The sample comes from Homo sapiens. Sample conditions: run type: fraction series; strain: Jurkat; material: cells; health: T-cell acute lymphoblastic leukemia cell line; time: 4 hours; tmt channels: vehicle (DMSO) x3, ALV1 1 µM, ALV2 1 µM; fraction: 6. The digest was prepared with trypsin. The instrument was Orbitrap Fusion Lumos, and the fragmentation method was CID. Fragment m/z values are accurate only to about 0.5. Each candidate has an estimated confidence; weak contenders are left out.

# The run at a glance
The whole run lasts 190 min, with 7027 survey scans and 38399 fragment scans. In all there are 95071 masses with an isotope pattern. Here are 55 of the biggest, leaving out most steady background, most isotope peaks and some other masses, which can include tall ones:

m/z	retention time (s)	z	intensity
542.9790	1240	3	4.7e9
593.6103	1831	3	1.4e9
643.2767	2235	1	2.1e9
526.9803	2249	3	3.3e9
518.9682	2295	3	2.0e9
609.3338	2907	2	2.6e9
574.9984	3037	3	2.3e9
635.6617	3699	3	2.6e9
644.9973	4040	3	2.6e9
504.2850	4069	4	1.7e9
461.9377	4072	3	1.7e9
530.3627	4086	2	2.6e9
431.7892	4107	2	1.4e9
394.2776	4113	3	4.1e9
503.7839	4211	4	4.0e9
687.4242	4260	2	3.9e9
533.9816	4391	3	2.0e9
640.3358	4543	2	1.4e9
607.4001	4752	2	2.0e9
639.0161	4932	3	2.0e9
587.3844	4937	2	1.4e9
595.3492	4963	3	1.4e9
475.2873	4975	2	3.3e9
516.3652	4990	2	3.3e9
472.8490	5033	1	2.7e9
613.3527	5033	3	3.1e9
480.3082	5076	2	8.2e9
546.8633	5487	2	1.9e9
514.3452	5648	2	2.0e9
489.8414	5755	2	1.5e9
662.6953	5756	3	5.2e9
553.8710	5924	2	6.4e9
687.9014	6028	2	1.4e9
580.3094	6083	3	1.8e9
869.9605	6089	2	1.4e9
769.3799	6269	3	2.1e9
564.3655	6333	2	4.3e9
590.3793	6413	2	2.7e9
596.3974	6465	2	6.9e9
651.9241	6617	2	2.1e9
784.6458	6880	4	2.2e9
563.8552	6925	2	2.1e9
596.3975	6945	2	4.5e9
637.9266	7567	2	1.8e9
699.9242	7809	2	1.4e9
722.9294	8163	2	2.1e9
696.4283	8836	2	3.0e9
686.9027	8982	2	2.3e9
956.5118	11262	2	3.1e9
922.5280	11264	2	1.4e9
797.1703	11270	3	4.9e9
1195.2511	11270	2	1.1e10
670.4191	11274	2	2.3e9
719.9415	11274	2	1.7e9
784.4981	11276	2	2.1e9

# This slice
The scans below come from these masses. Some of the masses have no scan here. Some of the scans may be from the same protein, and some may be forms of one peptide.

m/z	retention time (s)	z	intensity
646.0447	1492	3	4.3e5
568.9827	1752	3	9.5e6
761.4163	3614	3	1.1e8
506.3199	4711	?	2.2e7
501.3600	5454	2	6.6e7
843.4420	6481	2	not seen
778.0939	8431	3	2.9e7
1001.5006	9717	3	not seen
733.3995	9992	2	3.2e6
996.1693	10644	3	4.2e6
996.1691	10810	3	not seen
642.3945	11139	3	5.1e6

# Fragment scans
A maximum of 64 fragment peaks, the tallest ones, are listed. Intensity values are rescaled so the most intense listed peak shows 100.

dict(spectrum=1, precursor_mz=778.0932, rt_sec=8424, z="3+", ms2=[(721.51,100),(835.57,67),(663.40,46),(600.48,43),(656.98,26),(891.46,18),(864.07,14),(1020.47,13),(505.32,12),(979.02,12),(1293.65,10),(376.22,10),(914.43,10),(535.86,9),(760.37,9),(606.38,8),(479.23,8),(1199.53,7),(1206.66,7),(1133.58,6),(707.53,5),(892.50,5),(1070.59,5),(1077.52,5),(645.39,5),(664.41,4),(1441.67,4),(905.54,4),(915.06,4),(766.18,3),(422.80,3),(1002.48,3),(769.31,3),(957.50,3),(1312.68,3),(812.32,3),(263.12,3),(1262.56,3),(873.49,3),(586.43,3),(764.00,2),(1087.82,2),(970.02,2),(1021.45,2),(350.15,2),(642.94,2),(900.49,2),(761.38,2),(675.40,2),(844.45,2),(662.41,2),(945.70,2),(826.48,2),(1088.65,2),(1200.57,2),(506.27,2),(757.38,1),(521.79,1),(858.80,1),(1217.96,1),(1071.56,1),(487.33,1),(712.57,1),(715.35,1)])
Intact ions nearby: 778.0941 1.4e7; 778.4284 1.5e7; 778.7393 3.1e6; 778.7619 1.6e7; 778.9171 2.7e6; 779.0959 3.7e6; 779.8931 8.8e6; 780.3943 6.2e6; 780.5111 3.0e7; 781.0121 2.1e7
Fragment matches:
m/z 376.22: y1
m/z 422.80: b5 2+
m/z 479.23: b6 2+
m/z 505.32: y2
m/z 506.27: y2 13C
m/z 535.86: b7 2+
m/z 586.43: b3
m/z 600.48: b8 2+
m/z 606.38: y3
m/z 645.39: y4-H2O
m/z 656.98: b9 2+
m/z 663.40: y4
m/z 664.41: y4 13C
m/z 715.35: b4
m/z 721.51: b10 2+
m/z 760.37: y5-H2O
m/z 835.57: b12 2+
m/z 864.07: b13 2+
m/z 873.49: y6-H2O
m/z 891.46: y6
m/z 892.50: y6 13C
m/z 900.49: y14-H2O 2+
m/z 905.54: b14-H2O 2+
m/z 914.43: b14 2+
m/z 957.50: b6
m/z 970.02: b15-H2O 2+
m/z 979.02: b15 2+
m/z 1002.48: y7-H2O
m/z 1020.47: y7
m/z 1021.45: y7 13C
m/z 1070.59: b7
m/z 1071.56: b7 13C
m/z 1133.58: y8
m/z 1199.53: b8
m/z 1200.57: b8 13C
m/z 1262.56: y9
m/z 1312.68: b9
m/z 1441.67: b10
Proposed peptide: [+229.1629]-REAEELIEIEIDGTEK[+229.1629]
How sure: 0.99
Other contenders: none found

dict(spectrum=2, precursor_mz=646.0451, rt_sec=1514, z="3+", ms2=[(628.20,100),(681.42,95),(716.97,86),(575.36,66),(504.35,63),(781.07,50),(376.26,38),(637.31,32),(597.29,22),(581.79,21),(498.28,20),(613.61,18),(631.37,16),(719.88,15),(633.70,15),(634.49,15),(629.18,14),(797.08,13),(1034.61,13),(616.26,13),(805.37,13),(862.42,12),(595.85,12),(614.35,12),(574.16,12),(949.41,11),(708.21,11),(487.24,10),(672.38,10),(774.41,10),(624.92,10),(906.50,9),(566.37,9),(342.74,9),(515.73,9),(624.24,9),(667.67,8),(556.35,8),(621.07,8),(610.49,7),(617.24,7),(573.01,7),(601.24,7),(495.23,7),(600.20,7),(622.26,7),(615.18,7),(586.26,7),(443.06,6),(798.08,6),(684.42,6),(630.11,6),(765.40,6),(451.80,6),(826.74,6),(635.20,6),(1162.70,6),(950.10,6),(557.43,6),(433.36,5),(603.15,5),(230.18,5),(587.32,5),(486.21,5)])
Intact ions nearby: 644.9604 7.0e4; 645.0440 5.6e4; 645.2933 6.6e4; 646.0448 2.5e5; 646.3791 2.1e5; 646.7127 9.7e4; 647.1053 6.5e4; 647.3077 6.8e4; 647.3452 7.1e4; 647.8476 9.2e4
Fragment matches:
m/z 376.26: y1
m/z 451.80: y6 2+
m/z 487.24: y2-NH3
m/z 498.28: b4
m/z 504.35: y2
m/z 515.73: y7 2+
m/z 566.37: y8 2+
m/z 575.36: y3
m/z 581.79: b10 2+
m/z 614.35: y9-NH3 2+ or y9-H2O 2+
m/z 637.31: b11-H2O 2+ or b11-NH3 2+
m/z 672.38: b12-H2O 2+
m/z 681.42: b12 2+
m/z 716.97: b13 2+
m/z 719.88: y11 2+
m/z 774.41: y5
m/z 781.07: b14 2+
m/z 805.37: b7
m/z 862.42: y13 2+
m/z 906.50: b8
m/z 1034.61: b9
m/z 1162.70: b10
Proposed peptide: VIERPPLTQQQAAQK[+229.1629]
How sure: 0.99
Other contenders: none found

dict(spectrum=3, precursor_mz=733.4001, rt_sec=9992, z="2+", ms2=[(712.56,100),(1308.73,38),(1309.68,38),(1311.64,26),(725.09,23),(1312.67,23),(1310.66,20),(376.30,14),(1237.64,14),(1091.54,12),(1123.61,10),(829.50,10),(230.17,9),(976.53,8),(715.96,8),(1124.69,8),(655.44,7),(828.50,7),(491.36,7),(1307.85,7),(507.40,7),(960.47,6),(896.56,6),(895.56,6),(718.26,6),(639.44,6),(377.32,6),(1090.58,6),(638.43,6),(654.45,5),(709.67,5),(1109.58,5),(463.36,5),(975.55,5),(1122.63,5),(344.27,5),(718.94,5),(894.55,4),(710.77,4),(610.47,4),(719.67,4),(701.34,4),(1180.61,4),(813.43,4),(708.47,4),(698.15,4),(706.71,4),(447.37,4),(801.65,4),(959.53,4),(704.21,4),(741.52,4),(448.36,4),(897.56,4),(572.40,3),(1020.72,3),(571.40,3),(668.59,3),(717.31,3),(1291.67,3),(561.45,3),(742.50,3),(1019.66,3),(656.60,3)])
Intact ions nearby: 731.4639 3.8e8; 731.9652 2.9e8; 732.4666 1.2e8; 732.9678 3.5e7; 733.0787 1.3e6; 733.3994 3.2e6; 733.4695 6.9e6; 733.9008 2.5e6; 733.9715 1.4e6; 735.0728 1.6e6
Fragment matches:
m/z 344.27: b2
m/z 376.30: y1
m/z 463.36: a3
m/z 491.36: b3
m/z 507.40: y2
m/z 638.43: b4
m/z 654.45: y3
m/z 741.52: y4
m/z 828.50: y5
m/z 959.53: b7
m/z 975.55: y6
m/z 1090.58: b8
m/z 1122.63: y7
Proposed peptide: [+229.1629]-GGFFSSFMK[+229.1629]
How sure: 0.90
Other contenders: none found

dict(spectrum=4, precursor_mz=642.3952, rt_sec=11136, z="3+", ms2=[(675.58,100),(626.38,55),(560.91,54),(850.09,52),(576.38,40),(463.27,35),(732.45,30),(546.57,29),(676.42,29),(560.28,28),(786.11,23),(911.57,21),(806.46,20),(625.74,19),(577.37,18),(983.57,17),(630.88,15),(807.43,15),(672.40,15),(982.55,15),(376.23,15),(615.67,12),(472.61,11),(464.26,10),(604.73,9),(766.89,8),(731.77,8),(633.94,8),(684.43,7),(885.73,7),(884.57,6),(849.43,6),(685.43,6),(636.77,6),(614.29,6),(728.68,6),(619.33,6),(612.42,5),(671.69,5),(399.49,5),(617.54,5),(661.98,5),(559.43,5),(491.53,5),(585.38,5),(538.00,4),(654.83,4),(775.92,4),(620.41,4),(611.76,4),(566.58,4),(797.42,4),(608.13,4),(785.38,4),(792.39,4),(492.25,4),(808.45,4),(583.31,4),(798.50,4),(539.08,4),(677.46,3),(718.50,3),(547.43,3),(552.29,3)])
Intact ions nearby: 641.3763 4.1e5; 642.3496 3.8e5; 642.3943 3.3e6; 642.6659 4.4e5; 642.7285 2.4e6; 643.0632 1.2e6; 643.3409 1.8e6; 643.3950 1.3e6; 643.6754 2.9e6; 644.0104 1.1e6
Fragment matches:
m/z 376.23: y1
m/z 463.27: y2
m/z 464.26: y2 13C
m/z 472.61: y6 2+
m/z 560.28: b8 2+
m/z 576.38: y3
m/z 577.37: y3 13C
m/z 585.38: b3
m/z 625.74: b9 2+
m/z 675.58: b10 2+ or y4
m/z 684.43: b4
m/z 797.42: b5
m/z 806.46: y5
m/z 911.57: b6
m/z 982.55: b7
Proposed peptide: [+229.1629]-ILEVINAHMVLSK[+229.1629]
How sure: 0.99
Other contenders: none found

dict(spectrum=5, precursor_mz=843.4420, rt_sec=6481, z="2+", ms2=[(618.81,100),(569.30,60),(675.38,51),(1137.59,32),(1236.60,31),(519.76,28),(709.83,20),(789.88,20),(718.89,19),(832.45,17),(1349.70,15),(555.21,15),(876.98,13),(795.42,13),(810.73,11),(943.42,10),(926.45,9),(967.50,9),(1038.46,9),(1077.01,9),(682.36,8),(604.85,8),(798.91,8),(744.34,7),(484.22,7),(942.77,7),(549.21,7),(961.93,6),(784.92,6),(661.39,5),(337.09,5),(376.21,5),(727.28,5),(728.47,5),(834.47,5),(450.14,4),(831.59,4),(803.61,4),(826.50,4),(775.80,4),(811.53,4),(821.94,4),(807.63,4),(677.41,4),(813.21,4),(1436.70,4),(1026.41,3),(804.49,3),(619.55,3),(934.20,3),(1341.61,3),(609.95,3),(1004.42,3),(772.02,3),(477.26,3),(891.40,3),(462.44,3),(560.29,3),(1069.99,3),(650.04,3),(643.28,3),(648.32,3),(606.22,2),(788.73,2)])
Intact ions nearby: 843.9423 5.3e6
Fragment matches:
m/z 337.09: y3
m/z 450.14: y4
m/z 519.76: b8 2+
m/z 549.21: y5
m/z 569.30: b9 2+
m/z 618.81: b10 2+
m/z 648.32: y6
m/z 675.38: b11 2+
m/z 682.36: b4
m/z 709.83: b12-H2O 2+
m/z 718.89: b12 2+
m/z 789.88: b13-H2O 2+
m/z 795.42: b5
m/z 891.40: y9
m/z 967.50: b7
m/z 1004.42: y10
m/z 1038.46: b8
m/z 1137.59: b9
m/z 1236.60: b10
m/z 1341.61: y13
m/z 1349.70: b11
m/z 1436.70: b12
Proposed peptide: [+229.1629]-DLSHIGDAVVISC[+57.0215]A
How sure: 0.99
Other contenders: none found

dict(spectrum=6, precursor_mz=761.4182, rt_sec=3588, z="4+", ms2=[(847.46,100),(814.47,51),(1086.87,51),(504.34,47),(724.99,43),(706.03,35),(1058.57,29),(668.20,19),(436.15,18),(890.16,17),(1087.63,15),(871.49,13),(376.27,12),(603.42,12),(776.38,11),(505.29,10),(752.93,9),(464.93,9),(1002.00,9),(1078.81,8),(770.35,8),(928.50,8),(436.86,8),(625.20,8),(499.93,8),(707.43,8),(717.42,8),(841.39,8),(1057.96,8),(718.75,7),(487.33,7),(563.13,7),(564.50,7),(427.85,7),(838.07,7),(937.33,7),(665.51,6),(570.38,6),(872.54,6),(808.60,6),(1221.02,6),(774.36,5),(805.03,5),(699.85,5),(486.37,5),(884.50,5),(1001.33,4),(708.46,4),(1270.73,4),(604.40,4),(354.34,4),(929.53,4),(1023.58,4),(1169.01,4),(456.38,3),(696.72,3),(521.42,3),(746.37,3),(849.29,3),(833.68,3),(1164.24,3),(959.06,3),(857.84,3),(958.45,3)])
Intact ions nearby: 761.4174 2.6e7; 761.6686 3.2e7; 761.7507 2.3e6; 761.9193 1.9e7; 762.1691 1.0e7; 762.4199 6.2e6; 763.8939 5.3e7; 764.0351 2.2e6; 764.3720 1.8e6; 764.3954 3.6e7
Fragment matches:
m/z 354.34: b4 2+
m/z 376.27: y1
m/z 436.15: b5 2+ or y6 2+
m/z 464.93: y7 2+
m/z 486.37: y2-H2O
m/z 487.33: y2-NH3
m/z 504.34: y2
m/z 505.29: y2 13C
m/z 521.42: y8 2+
m/z 570.38: b3
m/z 603.42: y3
m/z 604.40: y3 13C
m/z 668.20: b13 3+
m/z 706.03: b14 3+
m/z 707.43: b4
m/z 708.46: b4 13C
m/z 717.42: y4
m/z 724.99: b15 3+ or y16 3+
m/z 776.38: b17 3+
m/z 814.47: b18 3+
m/z 847.46: b19 3+
m/z 871.49: y6
m/z 890.16: b20 3+
m/z 928.50: y7
m/z 929.53: y7 13C
m/z 958.45: y14 2+
m/z 1002.00: b13 2+
m/z 1057.96: b14 2+
m/z 1086.87: b15 2+ or y16 2+
Proposed peptide: [+229.1629]-VLQHYQESDK[+229.1629]GEELGPGNVQK[+229.1629]
How sure: 0.99
Other contenders: none found

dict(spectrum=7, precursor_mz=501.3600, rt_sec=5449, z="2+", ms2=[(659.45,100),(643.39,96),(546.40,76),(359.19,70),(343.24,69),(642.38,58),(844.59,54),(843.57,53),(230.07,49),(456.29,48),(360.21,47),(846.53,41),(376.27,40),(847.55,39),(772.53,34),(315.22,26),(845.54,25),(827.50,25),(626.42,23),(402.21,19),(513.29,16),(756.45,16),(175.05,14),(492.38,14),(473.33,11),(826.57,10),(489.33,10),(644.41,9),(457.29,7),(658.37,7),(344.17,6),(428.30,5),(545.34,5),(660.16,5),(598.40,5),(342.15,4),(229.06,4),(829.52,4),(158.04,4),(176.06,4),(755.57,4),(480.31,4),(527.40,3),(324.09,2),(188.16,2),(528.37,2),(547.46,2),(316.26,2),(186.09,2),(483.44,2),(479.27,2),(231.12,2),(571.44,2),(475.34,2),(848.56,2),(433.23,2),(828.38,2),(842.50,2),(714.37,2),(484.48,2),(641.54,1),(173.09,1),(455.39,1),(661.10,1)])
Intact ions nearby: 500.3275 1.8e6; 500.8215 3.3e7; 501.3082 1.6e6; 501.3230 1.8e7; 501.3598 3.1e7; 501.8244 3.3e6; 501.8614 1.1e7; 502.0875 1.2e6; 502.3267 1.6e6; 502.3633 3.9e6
Fragment matches: no assignments
Proposed peptide: no reliable match

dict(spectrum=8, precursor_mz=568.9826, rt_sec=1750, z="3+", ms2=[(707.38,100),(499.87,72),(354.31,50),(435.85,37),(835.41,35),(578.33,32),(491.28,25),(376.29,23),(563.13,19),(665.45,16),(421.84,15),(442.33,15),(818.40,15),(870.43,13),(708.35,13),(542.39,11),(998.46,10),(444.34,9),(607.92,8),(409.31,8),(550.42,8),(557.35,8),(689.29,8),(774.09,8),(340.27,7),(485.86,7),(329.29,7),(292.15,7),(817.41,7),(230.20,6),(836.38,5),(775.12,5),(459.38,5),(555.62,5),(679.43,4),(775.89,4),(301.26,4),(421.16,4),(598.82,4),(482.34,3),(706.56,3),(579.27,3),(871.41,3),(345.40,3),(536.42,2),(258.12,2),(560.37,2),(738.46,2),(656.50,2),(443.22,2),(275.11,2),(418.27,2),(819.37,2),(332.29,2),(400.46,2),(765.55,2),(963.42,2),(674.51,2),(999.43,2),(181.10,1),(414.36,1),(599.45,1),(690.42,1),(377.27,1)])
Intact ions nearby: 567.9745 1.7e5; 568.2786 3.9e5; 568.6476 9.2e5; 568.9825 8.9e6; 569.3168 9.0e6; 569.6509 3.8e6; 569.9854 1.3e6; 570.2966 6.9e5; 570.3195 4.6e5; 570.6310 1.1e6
Fragment matches:
m/z 301.26: a1
m/z 329.29: b1
m/z 354.31: b4 2+ or y4 2+
m/z 376.29: y1
m/z 377.27: y1 13C
m/z 409.31: y5-H2O 2+
m/z 421.84: y8 3+
m/z 435.85: b5 2+
m/z 442.33: b2
m/z 443.22: b2 13C
m/z 491.28: y2
m/z 499.87: y6 2+ or b6 2+
m/z 542.39: a3
m/z 560.37: y3-H2O
m/z 563.13: precursor-H2O 3+
m/z 578.33: y3
m/z 579.27: y3 13C
m/z 598.82: b8-H2O 2+
m/z 607.92: b8 2+
m/z 656.50: b9-H2O 2+
m/z 665.45: b9 2+
m/z 679.43: a4
m/z 689.29: y9 2+ or y4-H2O
m/z 707.38: y4 or b4
m/z 817.41: y5-H2O
m/z 818.40: y5-NH3
m/z 819.37: y5-NH3 13C
m/z 835.41: y5
m/z 836.38: y5 13C
m/z 870.43: b5
m/z 871.41: b5 13C
m/z 998.46: y6 or b6
Proposed peptide: [+229.1629]-VLQHYQESDK[+229.1629]
How sure: 0.99
Other contenders: none found

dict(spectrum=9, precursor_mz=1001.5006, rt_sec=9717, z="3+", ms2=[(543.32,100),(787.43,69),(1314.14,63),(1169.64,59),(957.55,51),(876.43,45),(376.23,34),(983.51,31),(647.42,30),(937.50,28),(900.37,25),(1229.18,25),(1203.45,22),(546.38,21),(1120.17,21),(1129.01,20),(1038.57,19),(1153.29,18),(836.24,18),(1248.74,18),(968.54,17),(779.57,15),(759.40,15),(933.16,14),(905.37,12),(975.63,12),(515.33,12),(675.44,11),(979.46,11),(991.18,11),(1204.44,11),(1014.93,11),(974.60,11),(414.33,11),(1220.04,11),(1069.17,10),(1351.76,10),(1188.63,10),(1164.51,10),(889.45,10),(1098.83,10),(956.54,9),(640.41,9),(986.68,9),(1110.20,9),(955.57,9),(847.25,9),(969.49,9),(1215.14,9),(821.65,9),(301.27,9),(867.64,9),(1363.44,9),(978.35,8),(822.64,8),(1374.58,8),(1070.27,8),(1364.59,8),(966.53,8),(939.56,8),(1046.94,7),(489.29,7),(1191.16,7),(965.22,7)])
Fragment matches:
m/z 376.23: y1
m/z 489.29: y2
m/z 546.38: y3
m/z 647.42: y4
m/z 876.43: b13 2+
m/z 933.16: b14 2+
m/z 957.55: y7-H2O
m/z 975.63: y7
m/z 1014.93: b15 2+
m/z 1120.17: b17-H2O 2+
m/z 1129.01: b17 2+
m/z 1169.64: b18-H2O 2+
m/z 1220.04: b19-H2O 2+
m/z 1229.18: b19 2+
m/z 1248.74: b20-H2O 2+
m/z 1314.14: b21 2+
Proposed peptide: [+229.1629]-EEDM[+15.9949]AM[+15.9949]NAQQDNILYQTVTGLK[+229.1629]
How sure: 0.90
Other contenders: none found

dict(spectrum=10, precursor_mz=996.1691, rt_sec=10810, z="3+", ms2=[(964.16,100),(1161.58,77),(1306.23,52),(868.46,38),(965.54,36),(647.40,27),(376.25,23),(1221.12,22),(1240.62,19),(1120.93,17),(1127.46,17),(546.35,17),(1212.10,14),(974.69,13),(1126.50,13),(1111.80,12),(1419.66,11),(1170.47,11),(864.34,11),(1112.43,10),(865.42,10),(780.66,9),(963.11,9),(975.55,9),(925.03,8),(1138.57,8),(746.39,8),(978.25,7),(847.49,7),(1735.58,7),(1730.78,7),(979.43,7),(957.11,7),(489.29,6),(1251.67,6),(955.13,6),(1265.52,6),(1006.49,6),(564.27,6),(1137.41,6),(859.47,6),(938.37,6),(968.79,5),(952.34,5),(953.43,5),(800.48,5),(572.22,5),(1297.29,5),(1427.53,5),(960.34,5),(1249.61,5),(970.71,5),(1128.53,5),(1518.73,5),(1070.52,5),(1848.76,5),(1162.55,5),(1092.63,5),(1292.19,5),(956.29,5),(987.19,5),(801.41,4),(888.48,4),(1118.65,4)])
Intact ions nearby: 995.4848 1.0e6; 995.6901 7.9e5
Relative to scan 9, the neutral mass is about 15.99 Da lighter. Shared peaks include that scan's y1, y2, y3 and y4. Shifted by that mass, divided by the ion's charge: scan 9's b13 2+ to 868.46, b14 2+ to 925.03, b15 2+ to 1006.49, b17 2+ to 1120.93, b19 2+ to 1221.12.
Fragment matches:
m/z 376.25: y1
m/z 489.29: y2
m/z 546.35: y3
m/z 647.40: y4
m/z 746.39: y5
m/z 847.49: y6
m/z 859.47: b13-H2O 2+
m/z 868.46: b13 2+
m/z 925.03: b14 2+
m/z 952.34: b6
m/z 1006.49: b15 2+
m/z 1070.52: b16 2+
m/z 1112.43: b17-H2O 2+ or b17-NH3 2+
m/z 1120.93: b17 2+
m/z 1127.46: y18 2+
m/z 1137.41: b8
m/z 1138.57: y8
m/z 1161.58: b18-H2O 2+
m/z 1170.47: b18 2+
m/z 1212.10: b19-H2O 2+
m/z 1221.12: b19 2+
m/z 1240.62: b20-H2O 2+
m/z 1249.61: b20 2+
m/z 1251.67: y9
m/z 1265.52: b9
m/z 1297.29: b21-H2O 2+
m/z 1306.23: b21 2+
m/z 1735.58: b13
m/z 1848.76: b14
Proposed peptide: [+229.1629]-EEDMAM[+15.9949]NAQQDNILYQTVTGLK[+229.1629]
How sure: 0.50
Other contenders: [+229.1629]-EEDM[+15.9949]AMNAQQDNILYQTVTGLK[+229.1629] (prob. 0.45)

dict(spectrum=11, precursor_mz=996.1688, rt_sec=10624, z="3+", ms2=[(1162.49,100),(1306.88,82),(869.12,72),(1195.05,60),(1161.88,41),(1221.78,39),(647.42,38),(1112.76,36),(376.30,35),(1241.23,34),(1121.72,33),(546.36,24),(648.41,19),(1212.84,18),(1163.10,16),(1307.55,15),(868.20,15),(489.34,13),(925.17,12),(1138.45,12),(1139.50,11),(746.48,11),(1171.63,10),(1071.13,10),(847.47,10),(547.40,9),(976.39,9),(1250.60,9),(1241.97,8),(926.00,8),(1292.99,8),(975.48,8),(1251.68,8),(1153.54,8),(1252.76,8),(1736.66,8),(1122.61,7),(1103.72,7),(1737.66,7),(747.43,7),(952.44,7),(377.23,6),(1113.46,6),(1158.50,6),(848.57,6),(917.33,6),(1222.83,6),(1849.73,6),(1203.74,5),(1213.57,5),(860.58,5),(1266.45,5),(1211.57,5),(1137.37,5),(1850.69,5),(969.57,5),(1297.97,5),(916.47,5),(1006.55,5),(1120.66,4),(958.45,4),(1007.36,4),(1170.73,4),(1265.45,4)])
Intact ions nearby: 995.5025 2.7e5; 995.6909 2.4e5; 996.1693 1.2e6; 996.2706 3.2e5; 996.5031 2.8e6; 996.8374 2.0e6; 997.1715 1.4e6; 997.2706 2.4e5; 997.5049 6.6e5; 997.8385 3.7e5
Against scan 9, the neutral mass is about 16.00 Da lighter. The peaks in common include scan 9's y1, y2, y3, y4 and y7. Moved by the same mass, divided by the ion's charge: scan 9's b13 2+ to 868.20, b14 2+ to 925.17, b15 2+ to 1006.55.
Fragment matches:
m/z 376.30: y1
m/z 377.23: y1 13C
m/z 489.34: y2
m/z 546.36: y3
m/z 547.40: y3 13C
m/z 647.42: y4
m/z 648.41: y4 13C
m/z 746.48: y5
m/z 747.43: y5 13C
m/z 847.47: y6
m/z 848.57: y6 13C
m/z 868.20: b13 2+
m/z 925.17: b14 2+
m/z 952.44: b6
m/z 975.48: y7
m/z 1006.55: b15 2+
m/z 1120.66: y8-H2O
m/z 1137.37: b8
m/z 1170.73: b18 2+
m/z 1250.60: y20 2+
m/z 1265.45: b9
Proposed peptide: [+229.1629]-EEDM[+15.9949]AMNAQQDNILYQTVTGLK[+229.1629]
How sure: 0.55
Other contenders: [+229.1629]-EEDMAM[+15.9949]NAQQDNILYQTVTGLK[+229.1629] (prob. 0.40)

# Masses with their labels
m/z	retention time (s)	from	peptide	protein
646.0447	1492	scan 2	VIERPPLTQQQAAQK[+229.1629]	NOL8
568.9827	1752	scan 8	[+229.1629]-VLQHYQESDK[+229.1629]	MTCH2
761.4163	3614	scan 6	[+229.1629]-VLQHYQESDK[+229.1629]GEELGPGNVQK[+229.1629]	MTCH2
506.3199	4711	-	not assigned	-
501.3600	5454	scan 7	not assigned	-
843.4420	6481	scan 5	[+229.1629]-DLSHIGDAVVISC[+57.0215]A	PCNA
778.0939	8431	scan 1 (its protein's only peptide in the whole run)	[+229.1629]-REAEELIEIEIDGTEK[+229.1629]	GABPA (rests on one peptide)
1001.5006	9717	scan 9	[+229.1629]-EEDM[+15.9949]AM[+15.9949]NAQQDNILYQTVTGLK[+229.1629]	RIOK1
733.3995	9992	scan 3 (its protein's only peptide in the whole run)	[+229.1629]-GGFFSSFMK[+229.1629]	ABL2 (rests on one peptide)
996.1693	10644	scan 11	[+229.1629]-EEDM[+15.9949]AMNAQQDNILYQTVTGLK[+229.1629] (site uncertain)	RIOK1
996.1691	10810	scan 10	[+229.1629]-EEDMAM[+15.9949]NAQQDNILYQTVTGLK[+229.1629] (site uncertain)	RIOK1
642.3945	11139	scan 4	[+229.1629]-ILEVINAHMVLSK[+229.1629]	RPA2

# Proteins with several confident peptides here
- Scans 6 and 8: 2 peptides of Mitochondrial carrier homolog 2 (MTCH2, Q9Y6C9). These scans cover residues 91-111 of its 303 residues.